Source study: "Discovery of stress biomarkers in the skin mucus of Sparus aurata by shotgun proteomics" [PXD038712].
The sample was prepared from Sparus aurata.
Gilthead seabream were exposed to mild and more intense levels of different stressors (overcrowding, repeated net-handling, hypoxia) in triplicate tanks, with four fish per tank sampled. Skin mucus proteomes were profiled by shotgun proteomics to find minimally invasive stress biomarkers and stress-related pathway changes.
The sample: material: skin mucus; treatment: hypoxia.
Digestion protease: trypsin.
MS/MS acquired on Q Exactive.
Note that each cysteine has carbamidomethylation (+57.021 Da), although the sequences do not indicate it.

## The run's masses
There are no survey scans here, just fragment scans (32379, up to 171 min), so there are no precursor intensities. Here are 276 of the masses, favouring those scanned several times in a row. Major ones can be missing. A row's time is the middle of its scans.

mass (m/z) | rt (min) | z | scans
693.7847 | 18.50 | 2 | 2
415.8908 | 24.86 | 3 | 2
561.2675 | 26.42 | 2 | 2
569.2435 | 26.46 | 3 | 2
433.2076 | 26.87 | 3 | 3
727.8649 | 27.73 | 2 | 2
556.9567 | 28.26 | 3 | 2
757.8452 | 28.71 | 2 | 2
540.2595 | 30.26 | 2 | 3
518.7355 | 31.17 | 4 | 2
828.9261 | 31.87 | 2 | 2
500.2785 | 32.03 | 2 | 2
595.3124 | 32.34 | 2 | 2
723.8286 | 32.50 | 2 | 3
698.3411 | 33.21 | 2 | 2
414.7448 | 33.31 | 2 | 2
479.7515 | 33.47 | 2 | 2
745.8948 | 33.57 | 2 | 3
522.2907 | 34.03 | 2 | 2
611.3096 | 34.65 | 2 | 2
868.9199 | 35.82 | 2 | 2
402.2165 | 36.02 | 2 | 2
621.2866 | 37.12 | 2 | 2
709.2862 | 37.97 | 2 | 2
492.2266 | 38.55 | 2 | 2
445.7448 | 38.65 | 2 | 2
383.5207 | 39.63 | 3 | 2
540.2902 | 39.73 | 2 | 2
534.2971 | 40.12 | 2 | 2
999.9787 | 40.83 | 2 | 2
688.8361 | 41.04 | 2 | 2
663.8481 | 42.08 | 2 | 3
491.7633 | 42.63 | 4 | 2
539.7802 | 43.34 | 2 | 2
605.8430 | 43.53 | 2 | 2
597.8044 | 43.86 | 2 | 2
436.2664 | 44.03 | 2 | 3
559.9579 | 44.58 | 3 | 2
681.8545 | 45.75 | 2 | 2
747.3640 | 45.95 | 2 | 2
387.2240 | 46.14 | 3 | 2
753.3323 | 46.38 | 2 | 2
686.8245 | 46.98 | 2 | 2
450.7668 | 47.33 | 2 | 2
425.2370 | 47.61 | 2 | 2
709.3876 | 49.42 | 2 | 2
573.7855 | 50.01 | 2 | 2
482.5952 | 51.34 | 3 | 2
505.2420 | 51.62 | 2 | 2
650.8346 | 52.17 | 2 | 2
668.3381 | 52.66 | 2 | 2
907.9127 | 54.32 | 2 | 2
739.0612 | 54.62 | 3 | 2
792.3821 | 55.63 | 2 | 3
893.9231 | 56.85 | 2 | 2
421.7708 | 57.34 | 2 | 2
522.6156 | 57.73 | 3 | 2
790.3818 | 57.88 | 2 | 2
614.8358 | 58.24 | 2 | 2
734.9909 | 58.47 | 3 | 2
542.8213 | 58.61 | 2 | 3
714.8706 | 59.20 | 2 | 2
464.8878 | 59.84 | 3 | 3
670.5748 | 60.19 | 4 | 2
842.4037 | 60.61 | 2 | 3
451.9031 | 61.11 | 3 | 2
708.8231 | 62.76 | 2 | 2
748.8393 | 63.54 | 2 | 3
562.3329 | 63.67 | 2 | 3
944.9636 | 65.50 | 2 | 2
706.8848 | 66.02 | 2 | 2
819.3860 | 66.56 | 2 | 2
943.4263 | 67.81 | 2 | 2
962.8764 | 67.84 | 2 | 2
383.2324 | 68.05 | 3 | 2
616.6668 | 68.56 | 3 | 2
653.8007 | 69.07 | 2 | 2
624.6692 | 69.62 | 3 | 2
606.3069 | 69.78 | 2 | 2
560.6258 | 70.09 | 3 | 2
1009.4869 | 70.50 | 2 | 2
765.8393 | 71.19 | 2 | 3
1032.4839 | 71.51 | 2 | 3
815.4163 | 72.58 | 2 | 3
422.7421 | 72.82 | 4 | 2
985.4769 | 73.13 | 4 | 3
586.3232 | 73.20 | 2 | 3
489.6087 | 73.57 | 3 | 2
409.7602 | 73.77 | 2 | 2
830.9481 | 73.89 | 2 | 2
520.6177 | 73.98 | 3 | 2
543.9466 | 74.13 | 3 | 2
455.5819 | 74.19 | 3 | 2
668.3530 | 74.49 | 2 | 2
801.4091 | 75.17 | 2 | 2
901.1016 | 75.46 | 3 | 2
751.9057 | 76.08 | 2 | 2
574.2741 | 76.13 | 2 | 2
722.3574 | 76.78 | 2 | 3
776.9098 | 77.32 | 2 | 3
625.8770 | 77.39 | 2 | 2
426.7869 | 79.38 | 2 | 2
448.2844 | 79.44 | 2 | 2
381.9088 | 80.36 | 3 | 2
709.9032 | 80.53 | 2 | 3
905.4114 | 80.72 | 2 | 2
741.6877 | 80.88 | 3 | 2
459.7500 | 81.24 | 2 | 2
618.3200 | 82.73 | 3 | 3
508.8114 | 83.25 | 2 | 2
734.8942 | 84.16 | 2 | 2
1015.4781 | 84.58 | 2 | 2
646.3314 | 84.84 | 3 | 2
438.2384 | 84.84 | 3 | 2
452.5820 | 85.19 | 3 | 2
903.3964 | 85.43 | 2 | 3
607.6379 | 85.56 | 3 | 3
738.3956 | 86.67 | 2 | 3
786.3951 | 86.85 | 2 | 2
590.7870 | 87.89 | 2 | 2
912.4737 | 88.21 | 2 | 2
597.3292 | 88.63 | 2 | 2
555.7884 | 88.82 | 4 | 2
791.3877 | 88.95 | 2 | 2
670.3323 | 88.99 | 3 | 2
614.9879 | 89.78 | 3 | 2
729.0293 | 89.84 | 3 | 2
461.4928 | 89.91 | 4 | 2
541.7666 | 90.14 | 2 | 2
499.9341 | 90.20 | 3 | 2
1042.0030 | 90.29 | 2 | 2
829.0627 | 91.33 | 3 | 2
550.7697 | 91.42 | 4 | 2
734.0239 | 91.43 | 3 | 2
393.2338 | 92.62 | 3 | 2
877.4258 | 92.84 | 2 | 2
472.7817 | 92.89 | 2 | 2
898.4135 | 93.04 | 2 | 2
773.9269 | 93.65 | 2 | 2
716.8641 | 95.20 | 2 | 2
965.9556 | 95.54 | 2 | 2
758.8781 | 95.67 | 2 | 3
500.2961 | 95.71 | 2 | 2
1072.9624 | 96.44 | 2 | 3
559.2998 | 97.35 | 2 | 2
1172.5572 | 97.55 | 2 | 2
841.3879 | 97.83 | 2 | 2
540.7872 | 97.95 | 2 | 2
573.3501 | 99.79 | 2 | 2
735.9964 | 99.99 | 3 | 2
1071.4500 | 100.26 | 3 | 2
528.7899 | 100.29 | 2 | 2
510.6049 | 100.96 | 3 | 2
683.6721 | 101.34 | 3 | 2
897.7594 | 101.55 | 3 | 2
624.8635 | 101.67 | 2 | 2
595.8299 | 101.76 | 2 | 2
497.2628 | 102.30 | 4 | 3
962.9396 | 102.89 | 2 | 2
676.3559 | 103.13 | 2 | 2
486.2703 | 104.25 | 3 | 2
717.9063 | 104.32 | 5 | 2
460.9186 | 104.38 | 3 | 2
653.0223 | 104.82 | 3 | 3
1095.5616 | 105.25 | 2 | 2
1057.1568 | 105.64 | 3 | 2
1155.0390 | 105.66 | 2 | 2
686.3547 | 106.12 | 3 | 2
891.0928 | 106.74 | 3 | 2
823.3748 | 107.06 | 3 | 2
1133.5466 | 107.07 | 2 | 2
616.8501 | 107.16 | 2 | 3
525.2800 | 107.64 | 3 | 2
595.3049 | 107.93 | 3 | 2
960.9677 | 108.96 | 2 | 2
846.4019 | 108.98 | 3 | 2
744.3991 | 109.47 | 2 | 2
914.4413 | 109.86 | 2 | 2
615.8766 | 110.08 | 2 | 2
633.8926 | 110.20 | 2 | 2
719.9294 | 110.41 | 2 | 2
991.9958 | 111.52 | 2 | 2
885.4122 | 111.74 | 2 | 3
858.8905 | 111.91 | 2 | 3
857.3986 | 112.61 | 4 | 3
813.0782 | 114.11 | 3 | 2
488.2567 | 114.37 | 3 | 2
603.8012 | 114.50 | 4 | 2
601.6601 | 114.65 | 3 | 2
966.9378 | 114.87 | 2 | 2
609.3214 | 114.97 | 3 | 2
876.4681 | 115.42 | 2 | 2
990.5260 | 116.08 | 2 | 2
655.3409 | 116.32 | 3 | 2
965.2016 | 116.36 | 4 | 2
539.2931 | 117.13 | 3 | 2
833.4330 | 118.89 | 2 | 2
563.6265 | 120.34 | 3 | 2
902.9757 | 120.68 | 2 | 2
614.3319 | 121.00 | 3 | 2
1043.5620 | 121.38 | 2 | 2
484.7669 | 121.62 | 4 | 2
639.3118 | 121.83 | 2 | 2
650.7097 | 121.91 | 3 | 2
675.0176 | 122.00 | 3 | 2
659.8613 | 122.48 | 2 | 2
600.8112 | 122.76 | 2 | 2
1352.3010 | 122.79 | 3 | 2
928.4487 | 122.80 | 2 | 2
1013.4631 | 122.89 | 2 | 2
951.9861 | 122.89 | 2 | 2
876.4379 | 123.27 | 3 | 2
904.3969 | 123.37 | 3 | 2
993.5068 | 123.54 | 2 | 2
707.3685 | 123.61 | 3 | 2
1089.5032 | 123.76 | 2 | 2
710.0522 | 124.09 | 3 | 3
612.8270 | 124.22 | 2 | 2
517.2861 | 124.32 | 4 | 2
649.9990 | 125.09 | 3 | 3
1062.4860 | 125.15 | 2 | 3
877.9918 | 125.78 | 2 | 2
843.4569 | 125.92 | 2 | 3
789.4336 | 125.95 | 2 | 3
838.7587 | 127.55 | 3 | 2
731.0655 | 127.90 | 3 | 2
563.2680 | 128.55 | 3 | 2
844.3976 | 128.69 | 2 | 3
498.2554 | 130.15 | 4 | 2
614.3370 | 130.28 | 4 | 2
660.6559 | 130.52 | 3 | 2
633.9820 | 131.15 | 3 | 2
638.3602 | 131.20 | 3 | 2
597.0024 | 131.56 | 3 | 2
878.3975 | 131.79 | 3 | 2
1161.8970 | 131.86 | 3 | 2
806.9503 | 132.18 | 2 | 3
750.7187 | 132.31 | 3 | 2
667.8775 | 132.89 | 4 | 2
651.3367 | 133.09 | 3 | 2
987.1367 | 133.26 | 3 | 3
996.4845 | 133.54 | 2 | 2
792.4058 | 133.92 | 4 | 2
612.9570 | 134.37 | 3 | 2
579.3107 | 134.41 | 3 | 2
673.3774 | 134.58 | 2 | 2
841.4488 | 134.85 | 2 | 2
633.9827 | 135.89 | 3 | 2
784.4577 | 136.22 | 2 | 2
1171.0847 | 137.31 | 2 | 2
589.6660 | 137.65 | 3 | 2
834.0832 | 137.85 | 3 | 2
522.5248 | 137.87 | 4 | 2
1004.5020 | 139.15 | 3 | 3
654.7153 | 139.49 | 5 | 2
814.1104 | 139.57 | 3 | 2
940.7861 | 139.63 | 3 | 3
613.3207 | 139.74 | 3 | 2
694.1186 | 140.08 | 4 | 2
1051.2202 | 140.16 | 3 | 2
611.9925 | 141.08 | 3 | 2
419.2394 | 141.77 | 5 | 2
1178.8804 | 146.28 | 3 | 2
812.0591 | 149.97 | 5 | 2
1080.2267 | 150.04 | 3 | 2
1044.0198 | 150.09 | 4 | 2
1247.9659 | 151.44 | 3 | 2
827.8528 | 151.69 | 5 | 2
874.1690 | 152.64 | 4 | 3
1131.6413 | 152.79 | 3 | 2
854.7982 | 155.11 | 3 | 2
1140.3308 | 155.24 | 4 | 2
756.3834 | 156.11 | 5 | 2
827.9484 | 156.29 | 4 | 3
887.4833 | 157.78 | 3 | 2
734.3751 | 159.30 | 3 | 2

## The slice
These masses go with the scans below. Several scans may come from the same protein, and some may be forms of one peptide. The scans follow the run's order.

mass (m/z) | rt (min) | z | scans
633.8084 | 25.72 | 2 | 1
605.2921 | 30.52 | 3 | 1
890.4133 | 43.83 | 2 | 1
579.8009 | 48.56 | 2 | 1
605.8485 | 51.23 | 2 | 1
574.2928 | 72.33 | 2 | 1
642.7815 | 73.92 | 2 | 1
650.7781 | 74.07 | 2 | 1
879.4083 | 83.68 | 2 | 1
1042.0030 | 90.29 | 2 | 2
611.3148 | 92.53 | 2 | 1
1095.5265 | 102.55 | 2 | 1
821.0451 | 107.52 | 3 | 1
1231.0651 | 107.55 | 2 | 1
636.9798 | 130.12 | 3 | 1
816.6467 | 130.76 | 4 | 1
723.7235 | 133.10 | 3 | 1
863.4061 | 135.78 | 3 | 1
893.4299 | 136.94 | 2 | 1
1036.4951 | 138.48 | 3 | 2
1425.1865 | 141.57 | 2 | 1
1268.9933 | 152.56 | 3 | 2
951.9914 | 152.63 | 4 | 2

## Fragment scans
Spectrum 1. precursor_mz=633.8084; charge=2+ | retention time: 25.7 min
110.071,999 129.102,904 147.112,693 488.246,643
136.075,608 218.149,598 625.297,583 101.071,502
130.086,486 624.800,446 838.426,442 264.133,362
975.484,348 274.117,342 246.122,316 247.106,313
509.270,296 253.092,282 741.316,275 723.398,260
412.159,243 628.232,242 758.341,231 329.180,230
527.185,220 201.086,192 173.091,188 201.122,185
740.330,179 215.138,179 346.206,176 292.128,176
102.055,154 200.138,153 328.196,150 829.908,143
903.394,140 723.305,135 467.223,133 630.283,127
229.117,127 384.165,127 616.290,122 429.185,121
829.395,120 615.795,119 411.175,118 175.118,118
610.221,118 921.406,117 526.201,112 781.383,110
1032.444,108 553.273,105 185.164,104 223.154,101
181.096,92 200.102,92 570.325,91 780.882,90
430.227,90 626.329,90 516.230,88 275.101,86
Fragment assignments: a1 at 101.071, immonium H at 110.071, y1-H2O at 129.102, y1-NH3 at 130.086, immonium Y at 136.075, y1 at 147.112, internal QA at 200.102, y2-H2O at 200.138, y2-NH3 at 201.122, internal TL at 215.138, y2 at 218.149, internal HD at 253.092, a2 at 264.133, b2-H2O at 274.117, b2-NH3 at 275.101, b2 at 292.128, y3-H2O at 328.196, y3-NH3 at 329.180, y3 at 346.206, b3-H2O at 411.175, b3-NH3 at 412.159, b3 at 429.185, internal HDTL at 467.223, y8++ at 488.246, y4 at 509.270, b8-H2O++ at 516.230, b4-H2O at 526.201, b4-NH3 at 527.185, precursor-H2O++ at 624.800, precursor-NH3++ at 625.297, b5-NH3 at 628.232, y6 at 723.398, b6-H2O at 740.330, b6-NH3 at 741.316, b6 at 758.341, y7 at 838.426, b7-H2O at 903.394, b7 at 921.406, y8 at 975.484, b8-NH3 at 1032.444
Ranked matches:
1) QYHDTLYQAK (prob. 99%)
From: IQ motif containing GTPase activating protein 1 (IQGAP1, A0A671W1W4)

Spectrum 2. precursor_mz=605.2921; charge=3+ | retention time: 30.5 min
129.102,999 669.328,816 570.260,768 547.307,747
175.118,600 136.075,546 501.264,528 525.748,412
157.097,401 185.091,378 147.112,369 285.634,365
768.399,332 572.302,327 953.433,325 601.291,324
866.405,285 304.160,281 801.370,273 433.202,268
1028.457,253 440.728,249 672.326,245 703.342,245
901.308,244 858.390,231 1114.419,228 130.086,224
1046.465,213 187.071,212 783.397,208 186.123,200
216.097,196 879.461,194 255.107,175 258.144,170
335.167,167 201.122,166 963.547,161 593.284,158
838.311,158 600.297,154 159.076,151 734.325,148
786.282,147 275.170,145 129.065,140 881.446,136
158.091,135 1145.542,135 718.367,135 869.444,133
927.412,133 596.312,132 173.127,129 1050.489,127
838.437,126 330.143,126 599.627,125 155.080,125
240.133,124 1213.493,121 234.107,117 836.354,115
Fragment assignments: y1-NH3 at 158.091, y1 at 175.118, b3++ at 186.123, y4++ at 285.634, y2 at 304.160, y5++ at 335.167, y3 at 433.202, y4 at 570.260, b5 at 601.291, y5 at 669.328, b6 at 672.326, y6 at 768.399, b7 at 801.370, b8 at 858.390, y7 at 869.444, b9-H2O at 927.412, b10-H2O at 1028.457, b10 at 1046.465, b11 at 1145.542
Ranked matches:
1) TRLDDAEGSTVVHEER (prob. 99%)
From: TAP binding protein like (tapbpl, A0A671WL64)

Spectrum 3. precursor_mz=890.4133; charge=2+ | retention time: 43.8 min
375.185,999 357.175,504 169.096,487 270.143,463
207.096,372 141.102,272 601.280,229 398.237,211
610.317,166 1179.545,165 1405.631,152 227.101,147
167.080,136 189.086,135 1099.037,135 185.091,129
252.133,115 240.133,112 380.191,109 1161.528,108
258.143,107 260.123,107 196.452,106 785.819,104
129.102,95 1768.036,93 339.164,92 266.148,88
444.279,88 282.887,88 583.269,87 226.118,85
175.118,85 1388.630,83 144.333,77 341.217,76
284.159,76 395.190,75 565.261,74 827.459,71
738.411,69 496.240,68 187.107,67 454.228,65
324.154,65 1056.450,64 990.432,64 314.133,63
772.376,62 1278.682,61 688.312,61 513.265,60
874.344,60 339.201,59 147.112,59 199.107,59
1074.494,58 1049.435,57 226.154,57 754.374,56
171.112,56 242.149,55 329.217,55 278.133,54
Fragment assignments: internal PA-CO at 141.102, internal SP-H2O at 167.080, internal PA at 169.096, b2 at 171.112, internal SP at 185.091, internal SV at 187.107, y2-H2O at 189.086, internal PE-CO at 199.107, y2 at 207.096, internal PE at 227.101, b3-H2O at 240.133, internal PAT-H2O at 252.133, b3 at 258.143, y3-H2O at 260.123, internal PAT at 270.143, y3 at 278.133, internal SPE at 314.133, internal PEP at 324.154, b4-H2O at 339.201, y4-H2O at 357.175, y4 at 375.185, internal PEPA at 395.190, internal PEPAT at 496.240, y6-H2O at 583.269, y6 at 601.280, y7 at 688.312, b9-H2O at 772.376, y10 at 990.432, b12-H2O at 1074.494, b13-H2O at 1161.528, b13 at 1179.545, b15 at 1405.631
Ranked matches:
1) LGSVSASSTSTNSPEPATS (prob. 90%)
From: EMAP like 3 (EML3, A0A671X4D2)

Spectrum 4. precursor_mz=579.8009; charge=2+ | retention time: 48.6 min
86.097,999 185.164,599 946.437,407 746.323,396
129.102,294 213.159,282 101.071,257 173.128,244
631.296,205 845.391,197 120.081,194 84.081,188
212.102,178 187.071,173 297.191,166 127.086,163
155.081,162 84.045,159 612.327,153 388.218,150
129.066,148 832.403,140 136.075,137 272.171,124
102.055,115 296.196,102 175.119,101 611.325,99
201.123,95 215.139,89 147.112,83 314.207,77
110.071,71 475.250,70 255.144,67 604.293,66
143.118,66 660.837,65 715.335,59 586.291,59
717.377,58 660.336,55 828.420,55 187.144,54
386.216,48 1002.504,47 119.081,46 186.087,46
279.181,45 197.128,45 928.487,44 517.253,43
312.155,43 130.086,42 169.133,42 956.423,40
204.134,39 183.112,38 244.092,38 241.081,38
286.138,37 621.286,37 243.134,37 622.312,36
Fragment assignments: immonium L/I at 86.097, internal TV-CO at 173.128, y1 at 175.119, internal TV-H2O at 183.112, a2 at 185.164, internal LT-CO at 187.144, internal LT-H2O at 197.128, internal TV at 201.123, internal NP at 212.102, b2 at 213.159, internal LT at 215.139, y2-NH3 at 255.144, y2 at 272.171, b3-H2O at 296.196, b3 at 314.207, y3 at 386.216, y4 at 517.253, y5 at 631.296, y6 at 746.323, y7 at 845.391, y8 at 946.437
Ranked matches:
1) VLTVDNMNPR (prob. 99%)
From: alanine transaminase (GPT, A0A671WE62)

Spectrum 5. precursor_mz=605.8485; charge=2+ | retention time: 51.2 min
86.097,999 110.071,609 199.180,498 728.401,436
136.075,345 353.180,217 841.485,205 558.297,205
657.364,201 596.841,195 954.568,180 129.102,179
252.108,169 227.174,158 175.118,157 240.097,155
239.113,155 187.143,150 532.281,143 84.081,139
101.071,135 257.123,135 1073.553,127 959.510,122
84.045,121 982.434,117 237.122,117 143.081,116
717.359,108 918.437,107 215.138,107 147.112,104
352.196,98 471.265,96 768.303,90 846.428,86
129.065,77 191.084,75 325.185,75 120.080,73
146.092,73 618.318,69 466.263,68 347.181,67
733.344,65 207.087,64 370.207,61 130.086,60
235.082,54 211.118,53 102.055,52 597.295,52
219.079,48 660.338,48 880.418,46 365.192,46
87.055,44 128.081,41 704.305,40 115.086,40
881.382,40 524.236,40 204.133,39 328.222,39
Fragment assignments: immonium Q-NH3 at 84.045, immonium L/I at 86.097, a1 at 101.071, internal AA-CO at 115.086, internal GA at 129.065, internal AA at 143.081, y1 at 175.118, internal LI-CO at 199.180, internal LI at 227.174, b2-H2O at 239.113, b2-NH3 at 240.097, b2 at 257.123, b3-H2O at 352.196, b3-NH3 at 353.180, b3 at 370.207, b4-NH3 at 466.263, y5 at 471.265, y6 at 558.297, precursor-H2O++ at 596.841, y7 at 657.364, y8 at 728.401, y9 at 841.485, y10 at 954.568
Ranked matches:
1) QQLIAVSPGAAR (prob. 99%)
From: EMAP like 3 (EML3, A0A671X4D2)
Looks chimeric with: HNLLDENLSR, charge 2, m/z 605.81; its peaks: b2 at 252.108, b3 at 365.192, y5 at 618.318, y6 at 733.344, y7 at 846.428, y8 at 959.510, y9 at 1073.553

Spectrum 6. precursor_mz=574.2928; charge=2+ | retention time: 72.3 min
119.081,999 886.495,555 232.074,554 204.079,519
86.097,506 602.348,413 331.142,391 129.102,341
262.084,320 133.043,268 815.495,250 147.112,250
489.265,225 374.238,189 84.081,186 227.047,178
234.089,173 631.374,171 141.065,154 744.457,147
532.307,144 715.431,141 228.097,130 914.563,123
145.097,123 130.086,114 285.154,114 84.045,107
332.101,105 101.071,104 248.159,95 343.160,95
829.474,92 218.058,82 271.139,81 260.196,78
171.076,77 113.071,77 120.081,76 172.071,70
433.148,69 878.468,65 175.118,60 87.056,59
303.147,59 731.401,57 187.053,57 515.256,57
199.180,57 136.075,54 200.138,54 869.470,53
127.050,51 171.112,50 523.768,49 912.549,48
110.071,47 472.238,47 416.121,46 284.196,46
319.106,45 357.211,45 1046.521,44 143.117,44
Fragment assignments: immonium K-NH3 at 84.081, immonium L/I at 86.097, immonium N at 87.056, y1-H2O at 129.102, y1-NH3 at 130.086, immonium C(cam) at 133.043, y1 at 147.112, a2 at 234.089, y2 at 260.196, b2 at 262.084, internal GNI at 285.154, b3 at 319.106, internal CGN at 332.101, internal LDN at 343.160, y3-NH3 at 357.211, y3 at 374.238, b4-NH3 at 416.121, b4 at 433.148, y4-NH3 at 472.238, y4 at 489.265, y9-NH3++ at 515.256, y9++ at 523.768, y5 at 602.348, y6 at 715.431, y7 at 829.474, y8-NH3 at 869.470, y8 at 886.495, y9 at 1046.521
Ranked matches:
1) TCGNILDNLK (prob. 99%)
From: Spermine synthase (SMS, A0A671TST9)

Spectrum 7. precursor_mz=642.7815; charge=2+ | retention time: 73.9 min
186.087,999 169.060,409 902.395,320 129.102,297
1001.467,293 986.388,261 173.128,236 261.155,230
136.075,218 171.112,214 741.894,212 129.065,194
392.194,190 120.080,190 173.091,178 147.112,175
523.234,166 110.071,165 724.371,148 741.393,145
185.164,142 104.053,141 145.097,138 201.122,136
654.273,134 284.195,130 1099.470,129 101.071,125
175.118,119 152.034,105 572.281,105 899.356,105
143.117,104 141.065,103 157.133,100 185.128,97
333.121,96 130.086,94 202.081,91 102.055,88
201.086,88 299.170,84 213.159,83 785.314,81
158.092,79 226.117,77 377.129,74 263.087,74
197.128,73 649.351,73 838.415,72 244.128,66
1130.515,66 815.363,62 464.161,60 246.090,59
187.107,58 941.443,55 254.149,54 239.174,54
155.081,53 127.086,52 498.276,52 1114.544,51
Fragment assignments: immonium Q at 101.071, immonium M at 104.053, y1-H2O at 129.102, y1-NH3 at 130.086, y1 at 147.112, a2 at 158.092, b2-NH3 at 169.060, b2 at 186.087, y2-NH3 at 244.128, y2 at 261.155, b3 at 299.170, internal SNM at 333.121, internal NMM at 377.129, y3 at 392.194, internal SNMM at 464.161, y4 at 523.234, y5 at 654.273, y6 at 785.314, y7 at 899.356, y8 at 986.388, y9 at 1099.470
Ranked matches:
1) GQLSNMMMMNK (prob. 99%)
From: IQ motif containing GTPase activating protein 1 (IQGAP1, A0A671W1W4)

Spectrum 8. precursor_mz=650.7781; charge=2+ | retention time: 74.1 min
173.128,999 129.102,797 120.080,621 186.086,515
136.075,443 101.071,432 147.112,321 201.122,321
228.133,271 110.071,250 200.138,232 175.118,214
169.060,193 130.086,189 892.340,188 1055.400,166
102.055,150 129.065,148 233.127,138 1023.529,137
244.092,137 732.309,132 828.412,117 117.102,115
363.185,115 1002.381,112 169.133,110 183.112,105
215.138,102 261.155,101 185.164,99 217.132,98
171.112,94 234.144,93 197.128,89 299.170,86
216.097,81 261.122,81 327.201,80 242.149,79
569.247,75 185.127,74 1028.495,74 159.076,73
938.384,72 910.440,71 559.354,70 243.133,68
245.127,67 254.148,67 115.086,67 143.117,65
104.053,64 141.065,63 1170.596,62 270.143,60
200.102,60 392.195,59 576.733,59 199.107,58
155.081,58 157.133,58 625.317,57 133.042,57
Fragment assignments: immonium Q at 101.071, immonium M at 104.053, y1-H2O at 129.102, y1-NH3 at 130.086, y1 at 147.112, b2-NH3 at 169.060, b2 at 186.086, y2 at 261.155, b3 at 299.170, y3 at 392.195, b8-NH3 at 892.340, y8-CH4SO at 938.384, y8 at 1002.381
Ranked matches:
1) GQLSNM(+15.99)MMMNK (prob. 40%)
2) GQLSNMM(+15.99)MMNK (prob. 30%)
3) GQLSNMMM(+15.99)MNK (prob. 25%)
The peaks do not settle the modification site.
From: IQ motif containing GTPase activating protein 1 (IQGAP1, A0A671W1W4)

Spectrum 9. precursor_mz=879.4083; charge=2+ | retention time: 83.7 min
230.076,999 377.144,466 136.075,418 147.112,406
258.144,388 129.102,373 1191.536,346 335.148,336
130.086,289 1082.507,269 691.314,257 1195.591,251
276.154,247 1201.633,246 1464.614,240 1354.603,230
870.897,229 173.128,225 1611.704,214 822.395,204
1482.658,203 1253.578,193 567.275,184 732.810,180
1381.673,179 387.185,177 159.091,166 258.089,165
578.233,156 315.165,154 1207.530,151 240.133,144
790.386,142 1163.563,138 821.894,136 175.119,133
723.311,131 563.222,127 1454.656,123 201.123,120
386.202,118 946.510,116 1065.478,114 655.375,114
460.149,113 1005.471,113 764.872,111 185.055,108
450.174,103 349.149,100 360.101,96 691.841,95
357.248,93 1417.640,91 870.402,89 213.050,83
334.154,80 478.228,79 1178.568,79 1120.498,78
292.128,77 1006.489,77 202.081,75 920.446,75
Fragment assignments: y1-H2O at 129.102, y1-NH3 at 130.086, immonium Y at 136.075, y1 at 147.112, immonium W at 159.091, a2 at 202.081, b2-NH3 at 213.050, b2 at 230.076, y2-H2O at 258.144, y2 at 276.154, internal YQ at 292.128, internal FW at 334.154, a3 at 349.149, b3 at 377.144, y3-H2O at 386.202, y3-NH3 at 387.185, b4 at 563.222, y4 at 567.275, y11++ at 764.872, y12++ at 821.894, y12++ isotope at 822.395, precursor-H2O++ at 870.402, precursor-NH3++ at 870.897, y8-NH3 at 1065.478, y8 at 1082.507, y9-NH3 at 1178.568, b9 at 1191.536, y9 at 1195.591, b10 at 1354.603, y10 at 1381.673, a11 at 1454.656, b11 at 1482.658, b12 at 1611.704
Ranked matches:
1) DNFWLTREEYQEK (prob. 99%)
From: Actin-related protein 2 (ACTR2, A0A671XDG4)

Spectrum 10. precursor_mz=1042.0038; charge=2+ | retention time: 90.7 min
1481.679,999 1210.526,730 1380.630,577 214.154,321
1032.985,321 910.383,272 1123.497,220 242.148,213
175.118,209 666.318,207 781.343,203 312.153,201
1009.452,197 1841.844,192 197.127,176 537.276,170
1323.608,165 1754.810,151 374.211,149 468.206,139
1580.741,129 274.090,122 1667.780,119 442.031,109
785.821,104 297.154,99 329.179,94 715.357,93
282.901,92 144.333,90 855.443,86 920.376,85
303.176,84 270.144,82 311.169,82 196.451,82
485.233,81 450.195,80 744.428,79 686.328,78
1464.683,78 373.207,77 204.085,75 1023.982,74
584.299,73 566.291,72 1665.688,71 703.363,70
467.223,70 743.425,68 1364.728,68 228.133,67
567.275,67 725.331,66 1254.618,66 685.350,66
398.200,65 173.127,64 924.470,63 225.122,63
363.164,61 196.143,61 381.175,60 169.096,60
Fragment assignments: y1 at 175.118, a2 at 214.154, b2-NH3 at 225.122, b2 at 242.148, y2 at 303.176, b3-H2O at 311.169, b3-NH3 at 312.153, b3 at 329.179, internal YAQ at 363.164, y3 at 374.211, b4-H2O at 398.200, b5-H2O at 485.233, y4 at 537.276, b6-H2O at 584.299, y5 at 666.318, b7-H2O at 685.350, b7-NH3 at 686.328, b7 at 703.363, y6 at 781.343, y7 at 910.383, y8 at 1009.452, precursor-H2O++ at 1032.985, y9 at 1123.497, y10 at 1210.526, y11 at 1323.608, y12 at 1380.630, y13 at 1481.679, y14 at 1580.741, y15 at 1667.780, y16 at 1754.810, y17 at 1841.844
Ranked matches:
1) QLSSSVTGLSNVEDEYAQR (prob. 99%)
From: IQ motif containing GTPase activating protein 1 (IQGAP1, A0A671W1W4)

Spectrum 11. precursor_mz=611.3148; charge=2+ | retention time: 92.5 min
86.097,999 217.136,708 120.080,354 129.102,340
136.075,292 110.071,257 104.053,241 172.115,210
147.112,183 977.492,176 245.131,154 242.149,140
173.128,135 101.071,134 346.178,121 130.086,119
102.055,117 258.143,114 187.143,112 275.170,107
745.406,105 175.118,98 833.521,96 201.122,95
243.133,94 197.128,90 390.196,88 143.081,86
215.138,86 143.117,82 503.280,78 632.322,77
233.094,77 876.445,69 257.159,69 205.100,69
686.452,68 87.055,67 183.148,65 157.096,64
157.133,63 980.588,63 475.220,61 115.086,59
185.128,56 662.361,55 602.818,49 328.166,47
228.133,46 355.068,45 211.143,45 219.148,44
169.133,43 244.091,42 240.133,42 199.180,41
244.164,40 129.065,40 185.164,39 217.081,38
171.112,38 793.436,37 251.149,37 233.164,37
Fragment assignments: immonium L/I at 86.097, immonium Q at 101.071, immonium E at 102.055, immonium M at 104.053, y1-H2O at 129.102, y1-NH3 at 130.086, y1 at 147.112, internal IT-CO at 187.143, internal IT-H2O at 197.128, internal TM-CO at 205.100, internal IT at 215.138, a2 at 217.136, internal TM at 233.094, internal LE at 243.133, internal DQ at 244.091, b2 at 245.131, y2-H2O at 257.159, y2-NH3 at 258.143, y2 at 275.170, b3-H2O at 328.166, b3 at 346.178, y3 at 390.196, internal TMLE at 475.220, y4 at 503.280, y5 at 632.322, y6 at 745.406, y7 at 876.445, y8 at 977.492
Ranked matches:
1) MITMLEIDQK (prob. 99%)
From: Spermine synthase (SMS, A0A671TST9)

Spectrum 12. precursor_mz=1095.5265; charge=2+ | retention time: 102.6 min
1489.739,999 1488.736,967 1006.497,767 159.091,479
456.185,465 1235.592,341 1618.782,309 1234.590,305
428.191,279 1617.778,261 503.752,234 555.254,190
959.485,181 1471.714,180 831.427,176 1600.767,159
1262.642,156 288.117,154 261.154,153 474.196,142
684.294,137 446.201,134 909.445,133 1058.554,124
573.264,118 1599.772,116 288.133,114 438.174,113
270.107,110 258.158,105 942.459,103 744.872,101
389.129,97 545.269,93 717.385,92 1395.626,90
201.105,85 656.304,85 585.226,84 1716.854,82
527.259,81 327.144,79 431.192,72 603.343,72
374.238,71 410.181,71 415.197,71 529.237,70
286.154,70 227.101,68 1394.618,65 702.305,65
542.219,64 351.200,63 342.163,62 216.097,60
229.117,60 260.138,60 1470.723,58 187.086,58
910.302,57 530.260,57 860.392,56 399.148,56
Fragment assignments: immonium W at 159.091, internal NT at 216.097, internal EP at 227.101, internal VE at 229.117, internal WV-CO at 258.158, internal TW-CO at 260.138, y2 at 261.154, b3-H2O at 270.107, internal WV at 286.154, b3 at 288.117, internal TW at 288.133, y3 at 374.238, internal WVE at 415.197, internal PEGF at 431.192, a4 at 446.201, b4-H2O at 456.185, b4 at 474.196, internal PEGFV at 530.260, a5 at 545.269, b5-H2O at 555.254, b5 at 573.264, y5 at 603.343, b6-H2O at 684.294, b6 at 702.305, y6 at 717.385, y13++ at 744.872, y7 at 831.427, y8-NH3 at 942.459, y8 at 959.485, y9 at 1058.554, y11 at 1262.642, y13-H2O at 1470.723, y13-NH3 at 1471.714, y13 at 1488.736, y13 isotope at 1489.739, y14-H2O at 1599.772, y14-H2O isotope at 1600.767, y14 at 1617.778, y14 isotope at 1618.782, y15 at 1716.854
Ranked matches:
1) EGTWVEPEGFVQNNTQLNK (prob. 99%)
From: IQ motif containing GTPase activating protein 1 (IQGAP1, A0A671W1W4)
Looks chimeric with: TDGCCSTQSCECNTNLCPMPPTCSLGFK, charge 3, m/z 1094.76; its peaks: y3 at 351.200, y8 at 909.445, b8 at 910.302, y9 at 1006.497, y11 at 1234.590, y12 at 1394.618

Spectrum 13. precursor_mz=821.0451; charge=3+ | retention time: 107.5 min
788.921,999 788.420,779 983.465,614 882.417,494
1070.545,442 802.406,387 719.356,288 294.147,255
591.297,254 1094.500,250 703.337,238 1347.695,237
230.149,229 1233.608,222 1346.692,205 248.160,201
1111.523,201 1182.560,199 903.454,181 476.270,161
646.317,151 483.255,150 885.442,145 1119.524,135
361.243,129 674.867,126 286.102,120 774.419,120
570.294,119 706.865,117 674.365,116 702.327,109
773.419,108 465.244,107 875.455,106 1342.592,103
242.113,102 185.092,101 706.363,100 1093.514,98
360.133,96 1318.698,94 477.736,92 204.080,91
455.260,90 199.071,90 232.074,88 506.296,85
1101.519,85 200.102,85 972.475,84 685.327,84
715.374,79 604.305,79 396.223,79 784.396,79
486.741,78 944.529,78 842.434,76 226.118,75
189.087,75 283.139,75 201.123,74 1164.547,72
Fragment assignments: b2 at 185.092, internal TS at 189.087, internal AQ at 200.102, internal VT at 201.123, internal CA-CO at 204.080, internal PGA at 226.118, y2-H2O at 230.149, internal CA at 232.074, b3 at 242.113, y2 at 248.160, internal PGAG at 283.139, internal CAQ at 360.133, y3 at 361.243, internal PGAGL at 396.223, a6 at 455.260, b6-H2O at 465.244, y4 at 476.270, b6 at 483.255, y5 at 591.297, b7 at 646.317, b8-H2O at 685.327, y6-NH3 at 702.327, b8 at 703.337, y6 at 719.356, b9-H2O at 784.396, b9 at 802.406, a10 at 875.455, y7 at 882.417, b10-H2O at 885.442, b10 at 903.454, b11-H2O at 972.475, y8 at 983.465, y9-H2O at 1093.514, y9-NH3 at 1094.500, b12-H2O at 1101.519, y9 at 1111.523, b12 at 1119.524, y10-H2O at 1164.547, y10 at 1182.560, y11 at 1342.592
Ranked matches:
1) SPGAGLYGVTSECAQTYQDDLTK (prob. 99%)
From: IQ motif containing GTPase activating protein 1 (IQGAP1, A0A671W1W4)

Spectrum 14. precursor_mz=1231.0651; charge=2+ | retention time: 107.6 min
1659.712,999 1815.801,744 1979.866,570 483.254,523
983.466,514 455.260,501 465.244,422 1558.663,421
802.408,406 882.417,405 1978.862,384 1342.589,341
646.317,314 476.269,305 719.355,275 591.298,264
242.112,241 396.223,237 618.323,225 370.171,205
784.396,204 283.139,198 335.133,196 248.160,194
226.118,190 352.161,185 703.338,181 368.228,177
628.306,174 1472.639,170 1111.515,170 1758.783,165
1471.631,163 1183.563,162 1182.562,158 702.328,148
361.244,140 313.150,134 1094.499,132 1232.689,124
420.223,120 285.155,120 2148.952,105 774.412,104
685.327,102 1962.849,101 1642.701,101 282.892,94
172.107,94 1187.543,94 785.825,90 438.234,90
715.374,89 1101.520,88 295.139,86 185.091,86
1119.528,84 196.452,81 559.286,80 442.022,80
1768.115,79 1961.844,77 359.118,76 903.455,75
The same neutral mass as scan 13, in a different charge state and at about the same time. The peaks in common include that scan's y4, y5, y6, y7, y8, y9, y10 and y11.
Fragment assignments: b2 at 185.091, internal PGA at 226.118, b3 at 242.112, y2 at 248.160, internal PGAG at 283.139, a4 at 285.155, b4-H2O at 295.139, b4 at 313.150, b5-H2O at 352.161, internal QDD at 359.118, y3 at 361.244, b5 at 370.171, internal PGAGL at 396.223, a6 at 455.260, b6-H2O at 465.244, y4 at 476.269, b6 at 483.254, internal PGAGLY at 559.286, y5 at 591.298, a7 at 618.323, b7-H2O at 628.306, b7 at 646.317, b8-H2O at 685.327, y6-NH3 at 702.328, b8 at 703.338, y6 at 719.355, a9 at 774.412, b9-H2O at 784.396, b9 at 802.408, y7 at 882.417, b10 at 903.455, y8 at 983.466, y9-NH3 at 1094.499, b12-H2O at 1101.520, y9 at 1111.515, b12 at 1119.528, y10 at 1182.562, y10 isotope at 1183.563, y22++ at 1187.543, y11 at 1342.589, y12 at 1471.631, y12 isotope at 1472.639, y13 at 1558.663, y14 at 1659.712, y15 at 1758.783, y16 at 1815.801, y17-NH3 at 1961.844, y17-NH3 isotope at 1962.849, y17 at 1978.862, y17 isotope at 1979.866, y19 at 2148.952
Ranked matches:
1) SPGAGLYGVTSECAQTYQDDLTK (prob. 99%)
From: IQ motif containing GTPase activating protein 1 (IQGAP1, A0A671W1W4)

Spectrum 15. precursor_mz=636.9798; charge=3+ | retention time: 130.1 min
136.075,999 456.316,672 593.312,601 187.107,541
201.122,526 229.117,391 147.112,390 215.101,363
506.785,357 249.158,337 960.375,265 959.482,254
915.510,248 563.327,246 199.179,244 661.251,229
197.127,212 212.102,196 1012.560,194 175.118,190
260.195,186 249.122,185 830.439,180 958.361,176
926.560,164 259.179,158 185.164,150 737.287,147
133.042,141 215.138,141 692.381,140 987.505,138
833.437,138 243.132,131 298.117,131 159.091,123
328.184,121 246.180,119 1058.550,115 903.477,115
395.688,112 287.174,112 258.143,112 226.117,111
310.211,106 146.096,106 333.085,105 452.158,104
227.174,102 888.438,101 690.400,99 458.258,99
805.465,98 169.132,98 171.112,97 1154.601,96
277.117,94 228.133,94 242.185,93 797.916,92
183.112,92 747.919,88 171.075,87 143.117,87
Fragment assignments: immonium C(cam) at 133.042, immonium Y at 136.075, y1 at 147.112, y2-H2O at 242.185, y2 at 260.195, internal PVL at 310.211, b3 at 333.085, internal CYQ at 452.158, y4 at 456.316, b6 at 737.287, y7 at 830.439, y8 at 959.482, y9 at 1058.550, y10-NH3 at 1154.601
Ranked matches:
1) GDCYQILVEDCVPVLK with an M+1 precursor (prob. 99%)
From: Spermine synthase (SMS, A0A671TST9)

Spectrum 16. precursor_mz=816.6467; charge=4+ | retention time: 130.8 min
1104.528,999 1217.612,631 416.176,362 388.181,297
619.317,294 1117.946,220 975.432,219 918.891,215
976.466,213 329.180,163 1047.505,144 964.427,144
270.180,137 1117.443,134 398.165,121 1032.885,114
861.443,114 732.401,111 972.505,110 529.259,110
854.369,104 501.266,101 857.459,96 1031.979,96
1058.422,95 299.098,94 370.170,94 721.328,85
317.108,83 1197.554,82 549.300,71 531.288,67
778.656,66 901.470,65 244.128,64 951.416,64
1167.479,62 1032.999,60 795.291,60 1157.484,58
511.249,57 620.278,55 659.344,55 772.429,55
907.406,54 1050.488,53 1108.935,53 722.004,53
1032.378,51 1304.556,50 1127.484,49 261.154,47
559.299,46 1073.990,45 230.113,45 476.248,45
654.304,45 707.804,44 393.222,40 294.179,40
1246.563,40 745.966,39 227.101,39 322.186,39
Fragment assignments: y2-NH3 at 244.128, y2 at 261.154, y5 at 531.288, y6 at 659.344, b18+++ at 722.004, y7 at 772.429, b14++ at 854.369, y8 at 901.470, b15++ at 918.891, y9 at 972.505, b16++ at 975.432, b17++ at 1031.979, b18-NH3++ at 1073.990, b21++ at 1246.563
Ranked matches:
1) RQMENADAERDIYDELLTQAEIQGNVNK (prob. 90%)
From: IQ motif containing GTPase activating protein 1 (IQGAP1, A0A671W1W4)

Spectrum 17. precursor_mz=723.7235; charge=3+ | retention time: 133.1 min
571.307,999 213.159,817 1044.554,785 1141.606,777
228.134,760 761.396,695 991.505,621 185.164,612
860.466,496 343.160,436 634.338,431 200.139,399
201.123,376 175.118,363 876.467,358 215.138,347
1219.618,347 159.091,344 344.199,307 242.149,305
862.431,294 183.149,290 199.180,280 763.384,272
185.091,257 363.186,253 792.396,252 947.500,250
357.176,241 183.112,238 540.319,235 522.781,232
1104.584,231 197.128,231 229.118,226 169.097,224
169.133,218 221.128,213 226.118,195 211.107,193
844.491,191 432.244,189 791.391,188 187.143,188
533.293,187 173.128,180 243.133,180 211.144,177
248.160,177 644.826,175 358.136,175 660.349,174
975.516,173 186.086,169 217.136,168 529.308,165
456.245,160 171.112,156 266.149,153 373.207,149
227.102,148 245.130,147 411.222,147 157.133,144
Fragment assignments: a2 at 185.164, b2 at 213.159, internal PPA at 266.149, b3 at 344.199, internal QND at 358.136, y3 at 363.186, internal TGIT at 373.207, internal PALE at 411.222, y10++ at 522.781, y5 at 533.293, b5-H2O at 540.319, y11++ at 571.307, y6 at 634.338, y7 at 763.384, y8 at 876.467, y9 at 947.500, y10 at 1044.554, y11 at 1141.606
Ranked matches:
1) VLMLTLQNDPPALETGITDK (prob. 99%)
From: Serine/threonine-protein kinase OSR1 (LOC115570174, A0A671XS61)

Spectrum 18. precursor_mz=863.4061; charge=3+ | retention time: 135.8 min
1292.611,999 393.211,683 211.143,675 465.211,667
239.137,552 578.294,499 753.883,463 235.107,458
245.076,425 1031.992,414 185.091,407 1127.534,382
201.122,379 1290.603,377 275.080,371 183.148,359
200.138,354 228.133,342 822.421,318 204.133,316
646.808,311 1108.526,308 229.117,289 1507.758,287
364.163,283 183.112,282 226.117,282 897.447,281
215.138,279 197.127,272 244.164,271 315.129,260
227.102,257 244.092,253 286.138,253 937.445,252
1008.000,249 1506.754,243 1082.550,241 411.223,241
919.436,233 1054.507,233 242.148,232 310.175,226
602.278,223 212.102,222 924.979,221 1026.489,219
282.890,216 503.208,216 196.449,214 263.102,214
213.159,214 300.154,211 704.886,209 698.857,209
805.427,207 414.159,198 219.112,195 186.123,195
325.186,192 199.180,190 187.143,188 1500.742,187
Fragment assignments: y2-H2O at 186.123, y2 at 204.133, internal AVD at 286.138, internal EAV at 300.154, internal NEA at 315.129, y3 at 364.163, b4-H2O at 414.159, y4 at 465.211, b5 at 503.208, y5 at 578.294, b6 at 602.278, y12++ at 646.808, y7 at 805.427, y10 at 1108.526, y12 at 1292.611
Ranked matches:
1) STNEAVFAVDFNPSDSTNIITCGK with an M+1 precursor (prob. 90%)
From: EMAP like 3 (EML3, A0A671X4D2)

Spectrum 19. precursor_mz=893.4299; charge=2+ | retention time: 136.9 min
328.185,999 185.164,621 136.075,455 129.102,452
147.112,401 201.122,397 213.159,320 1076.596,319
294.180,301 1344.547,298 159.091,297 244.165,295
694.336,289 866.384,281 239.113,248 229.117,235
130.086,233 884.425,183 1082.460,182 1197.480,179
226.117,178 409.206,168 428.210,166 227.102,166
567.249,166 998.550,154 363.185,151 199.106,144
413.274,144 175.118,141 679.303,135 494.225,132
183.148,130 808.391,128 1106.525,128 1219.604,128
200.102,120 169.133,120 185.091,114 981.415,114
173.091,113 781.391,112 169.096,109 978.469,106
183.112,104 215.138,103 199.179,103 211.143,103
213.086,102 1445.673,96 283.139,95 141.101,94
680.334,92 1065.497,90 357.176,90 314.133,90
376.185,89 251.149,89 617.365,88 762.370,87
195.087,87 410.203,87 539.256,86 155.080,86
Fragment assignments: y1-H2O at 129.102, y1-NH3 at 130.086, y1 at 147.112, immonium W at 159.091, b2 at 239.113, y3 at 363.185, y4 at 494.225, a5 at 539.256, b5 at 567.249, y6 at 679.303, b6 at 680.334, b7 at 808.391, precursor-H2O++ at 884.425, y8 at 978.469, y9 at 1106.525, y10 at 1219.604
Ranked matches:
1) HTDNVIQWLNAMSEK (prob. 99%)
From: IQ motif containing GTPase activating protein 1 (IQGAP1, A0A671W1W4)

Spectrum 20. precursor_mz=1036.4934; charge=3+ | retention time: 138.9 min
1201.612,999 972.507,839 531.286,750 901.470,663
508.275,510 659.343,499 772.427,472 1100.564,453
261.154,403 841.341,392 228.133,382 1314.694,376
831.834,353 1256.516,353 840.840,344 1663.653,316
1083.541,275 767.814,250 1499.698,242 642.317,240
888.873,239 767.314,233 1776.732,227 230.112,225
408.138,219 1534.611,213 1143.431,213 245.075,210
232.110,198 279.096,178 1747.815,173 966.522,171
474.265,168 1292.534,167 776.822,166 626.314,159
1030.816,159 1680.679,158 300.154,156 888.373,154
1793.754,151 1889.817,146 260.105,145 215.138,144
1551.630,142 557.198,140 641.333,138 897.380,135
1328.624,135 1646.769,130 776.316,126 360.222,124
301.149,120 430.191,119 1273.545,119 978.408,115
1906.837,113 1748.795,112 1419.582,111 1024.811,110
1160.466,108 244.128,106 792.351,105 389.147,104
Relative to scan 16, this peptide measures about 156.10 Da lighter. Shared peaks include scan 16's y2, y5, y6, y7, y8 and y9. Shifted by that mass, divided by the ion's charge: that scan's b14++ to 776.316 (b13++ here), b15++ to 840.840 (b14++ here), b16++ to 897.380 (b15++ here).
Fragment assignments: internal LT at 215.138, internal TQ at 230.112, a2 at 232.110, y2-NH3 at 244.128, internal DE at 245.075, b2 at 260.105, y2 at 261.154, internal YD at 279.096, internal TQA at 301.149, y3 at 360.222, b3 at 389.147, internal YDE at 408.138, internal TQAE at 430.191, y4 at 474.265, y5 at 531.286, b5-NH3 at 557.198, y6-NH3 at 642.317, y6 at 659.343, b13-H2O++ at 767.314, b13-H2O++ isotope at 767.814, y7 at 772.427, b13++ at 776.316, b13++ isotope at 776.822, b14-H2O++ at 831.834, b14++ at 840.840, b14++ isotope at 841.341, b15-H2O++ at 888.373, b15-NH3++ at 888.873, b15++ at 897.380, y8 at 901.470, y9 at 972.507, precursor-NH3+++ at 1030.816, y10-NH3 at 1083.541, y10 at 1100.564, b10-NH3 at 1143.431, b10 at 1160.466, y11 at 1201.612, b11-NH3 at 1256.516, b11 at 1273.545, y12 at 1314.694, b12-NH3 at 1419.582, b13-NH3 at 1534.611, b13 at 1551.630, b14-NH3 at 1663.653, b14 at 1680.679, b15-NH3 at 1776.732, b15 at 1793.754, b16-NH3 at 1889.817, b16 at 1906.837
Ranked matches:
1) QMENADAERDIYDELLTQAEIQGNVNK (prob. 99%)
From: IQ motif containing GTPase activating protein 1 (IQGAP1, A0A671W1W4)

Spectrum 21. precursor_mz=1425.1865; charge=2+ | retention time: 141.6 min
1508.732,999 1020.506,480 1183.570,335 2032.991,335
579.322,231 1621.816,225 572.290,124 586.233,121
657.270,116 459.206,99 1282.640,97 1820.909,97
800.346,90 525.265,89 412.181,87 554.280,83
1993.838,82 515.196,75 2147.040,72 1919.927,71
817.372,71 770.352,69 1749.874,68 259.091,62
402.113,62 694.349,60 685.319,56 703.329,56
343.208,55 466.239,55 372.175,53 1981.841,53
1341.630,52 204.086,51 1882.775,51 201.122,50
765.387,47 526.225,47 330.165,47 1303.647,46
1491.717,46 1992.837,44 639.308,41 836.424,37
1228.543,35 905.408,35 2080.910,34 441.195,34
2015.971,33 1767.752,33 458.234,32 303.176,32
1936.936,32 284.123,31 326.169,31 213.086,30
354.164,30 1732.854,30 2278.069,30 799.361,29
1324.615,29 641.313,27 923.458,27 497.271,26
Fragment assignments: b2 at 201.122, internal PD at 213.086, internal EE at 259.091, internal PDA at 284.123, y2 at 303.176, internal PEV at 326.169, b3 at 330.165, internal EEL-H2O at 354.164, internal EEL at 372.175, internal PDAQ at 412.181, b4-H2O at 441.195, b4 at 459.206, y3 at 466.239, internal PDAQL at 525.265, b5-H2O at 554.280, b5 at 572.290, y4 at 579.322, b6-H2O at 685.319, y5 at 694.349, b6 at 703.329, y6 at 765.387, b7-H2O at 799.361, b7-NH3 at 800.346, b7 at 817.372, y7 at 836.424, y8 at 923.458, y9 at 1020.506, y10 at 1183.570, b11 at 1228.543, y11 at 1282.640, b12-NH3 at 1324.615, b12 at 1341.630, y13-NH3 at 1491.717, y13 at 1508.732, y14 at 1621.816, y15-NH3 at 1732.854, y15 at 1749.874, y16 at 1820.909, y18-NH3 at 2015.971, y18 at 2032.991, y19 at 2147.040, y20 at 2278.069
Ranked matches:
1) TVEELMNPDAQLPEVYPSAADLYQR (prob. 99%)
From: IQ motif containing GTPase activating protein 1 (IQGAP1, A0A671W1W4)

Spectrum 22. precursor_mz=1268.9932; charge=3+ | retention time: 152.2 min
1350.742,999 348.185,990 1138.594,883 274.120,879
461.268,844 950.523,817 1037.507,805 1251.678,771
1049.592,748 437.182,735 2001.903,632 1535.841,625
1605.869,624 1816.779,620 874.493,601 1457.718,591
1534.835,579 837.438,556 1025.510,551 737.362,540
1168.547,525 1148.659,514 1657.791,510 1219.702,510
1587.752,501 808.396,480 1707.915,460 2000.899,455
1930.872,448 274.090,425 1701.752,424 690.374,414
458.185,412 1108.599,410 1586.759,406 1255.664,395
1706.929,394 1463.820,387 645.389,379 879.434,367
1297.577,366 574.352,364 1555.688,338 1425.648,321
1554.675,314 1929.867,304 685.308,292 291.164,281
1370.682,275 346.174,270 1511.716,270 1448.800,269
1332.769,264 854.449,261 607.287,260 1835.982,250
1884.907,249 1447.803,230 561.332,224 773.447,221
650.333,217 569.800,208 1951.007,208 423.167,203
Fragment assignments: y3 at 291.164, y4 at 348.185, y5 at 461.268, b10++ at 569.800, y6 at 574.352, y7 at 645.389, y8 at 773.447, b7 at 854.449, y9 at 874.493, b9 at 1025.510, y11 at 1108.599, b10 at 1138.594, b11 at 1251.678, y12 at 1255.664, b12 at 1350.742, y13 at 1370.682, y14 at 1457.718, b13 at 1463.820, y15 at 1586.759, y15 isotope at 1587.752, y16 at 1657.791, y18 at 1884.907
Ranked matches:
1) ILHSQQFGNILVLNDDINLAESDFAYTQAIIGSGK (prob. 90%)
From: Spermine synthase (SMS, A0A671TST9)
Looks chimeric with: VGDDAEDQTASDLAVVLFETATLR, charge 2, m/z 1268.63; its peaks: b5 at 458.185, y5 at 561.332, y6 at 690.374, y7 at 837.438, y8 at 950.523, y9 at 1049.592, y10 at 1148.659, y11 at 1219.702, y13 at 1447.803, y14 at 1534.835, y15 at 1605.869, y16 at 1706.929

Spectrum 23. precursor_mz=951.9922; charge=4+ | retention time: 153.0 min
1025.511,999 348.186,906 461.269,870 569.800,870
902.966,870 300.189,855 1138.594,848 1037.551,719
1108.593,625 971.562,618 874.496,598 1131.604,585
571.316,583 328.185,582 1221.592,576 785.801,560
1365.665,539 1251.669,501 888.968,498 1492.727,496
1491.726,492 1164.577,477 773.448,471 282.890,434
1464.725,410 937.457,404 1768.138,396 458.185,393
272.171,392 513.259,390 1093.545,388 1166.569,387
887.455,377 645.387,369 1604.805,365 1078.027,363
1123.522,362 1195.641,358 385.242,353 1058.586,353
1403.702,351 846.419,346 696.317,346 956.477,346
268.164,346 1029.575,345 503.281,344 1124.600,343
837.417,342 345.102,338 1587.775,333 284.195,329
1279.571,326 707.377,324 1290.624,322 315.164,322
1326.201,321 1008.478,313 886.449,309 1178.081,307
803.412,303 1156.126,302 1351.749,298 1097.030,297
The same neutral mass as scan 22, at another charge. The peaks in common include scan 22's b10++, b11, y4, y5, y7, y8, y9 and y11.
Fragment assignments: internal IIG at 284.195, internal IGSG at 315.164, internal NDD at 345.102, y4 at 348.186, internal LNDD at 458.185, y5 at 461.269, b9++ at 513.259, b10++ at 569.800, y7 at 645.387, b6 at 707.377, y8 at 773.448, b7-NH3 at 837.417, y9 at 874.496, b9-NH3 at 1008.478, b9 at 1025.511, y10 at 1037.551, y11 at 1108.593, b10 at 1138.594, b11 at 1251.669, y30-H2O++ at 1604.805
Ranked matches:
1) ILHSQQFGNILVLNDDINLAESDFAYTQAIIGSGK (prob. 90%)
From: Spermine synthase (SMS, A0A671TST9)

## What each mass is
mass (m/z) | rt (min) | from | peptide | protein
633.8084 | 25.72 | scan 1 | QYHDTLYQAK | IQGAP1
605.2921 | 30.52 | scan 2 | TRLDDAEGSTVVHEER | tapbpl
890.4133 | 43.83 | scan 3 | LGSVSASSTSTNSPEPATS | EML3
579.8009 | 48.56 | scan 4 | VLTVDNMNPR | GPT
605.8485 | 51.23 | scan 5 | QQLIAVSPGAAR | EML3
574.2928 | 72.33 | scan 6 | TCGNILDNLK | SMS
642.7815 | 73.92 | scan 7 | GQLSNMMMMNK | IQGAP1
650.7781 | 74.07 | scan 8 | GQLSNM(+15.99)MMMNK (site uncertain) | IQGAP1
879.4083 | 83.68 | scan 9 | DNFWLTREEYQEK | ACTR2
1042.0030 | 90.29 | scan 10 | QLSSSVTGLSNVEDEYAQR | IQGAP1
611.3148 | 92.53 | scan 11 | MITMLEIDQK | SMS
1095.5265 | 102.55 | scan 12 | EGTWVEPEGFVQNNTQLNK | IQGAP1
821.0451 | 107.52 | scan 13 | SPGAGLYGVTSECAQTYQDDLTK | IQGAP1
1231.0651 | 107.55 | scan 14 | SPGAGLYGVTSECAQTYQDDLTK | IQGAP1
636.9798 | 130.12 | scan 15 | GDCYQILVEDCVPVLK with an M+1 precursor | SMS
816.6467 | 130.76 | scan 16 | RQMENADAERDIYDELLTQAEIQGNVNK | IQGAP1
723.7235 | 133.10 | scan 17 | VLMLTLQNDPPALETGITDK | Serine/threonine-protein kinase OSR1 (A0A671XS61)
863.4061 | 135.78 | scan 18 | STNEAVFAVDFNPSDSTNIITCGK with an M+1 precursor | EML3
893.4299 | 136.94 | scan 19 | HTDNVIQWLNAMSEK | IQGAP1
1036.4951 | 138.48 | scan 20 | QMENADAERDIYDELLTQAEIQGNVNK | IQGAP1
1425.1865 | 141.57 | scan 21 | TVEELMNPDAQLPEVYPSAADLYQR | IQGAP1
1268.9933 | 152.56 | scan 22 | ILHSQQFGNILVLNDDINLAESDFAYTQAIIGSGK | SMS
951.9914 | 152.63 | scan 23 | ILHSQQFGNILVLNDDINLAESDFAYTQAIIGSGK | SMS

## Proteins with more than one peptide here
- Scans 1, 7, 8, 10, 12, 13, 14, 16, 19, 20 and 21: 9 peptides of IQ motif containing GTPase activating protein 1 (IQGAP1, A0A671W1W4). These scans cover residues 110-124, 255-264, 274-301, 404-428, 475-493, 645-667, 701-719 and 940-950 of its 1653 residues.
- Scans 3, 5 and 18: 3 peptides of EMAP like 3 (EML3, A0A671X4D2). These scans cover residues 63-74, 515-538 and 985-1003 of its 1003 residues.
- Scans 6, 11, 15, 22 and 23: 4 peptides of Spermine synthase (SMS, A0A671TST9). These scans cover residues 149-183, 212-221 and 233-258 of its 360 residues.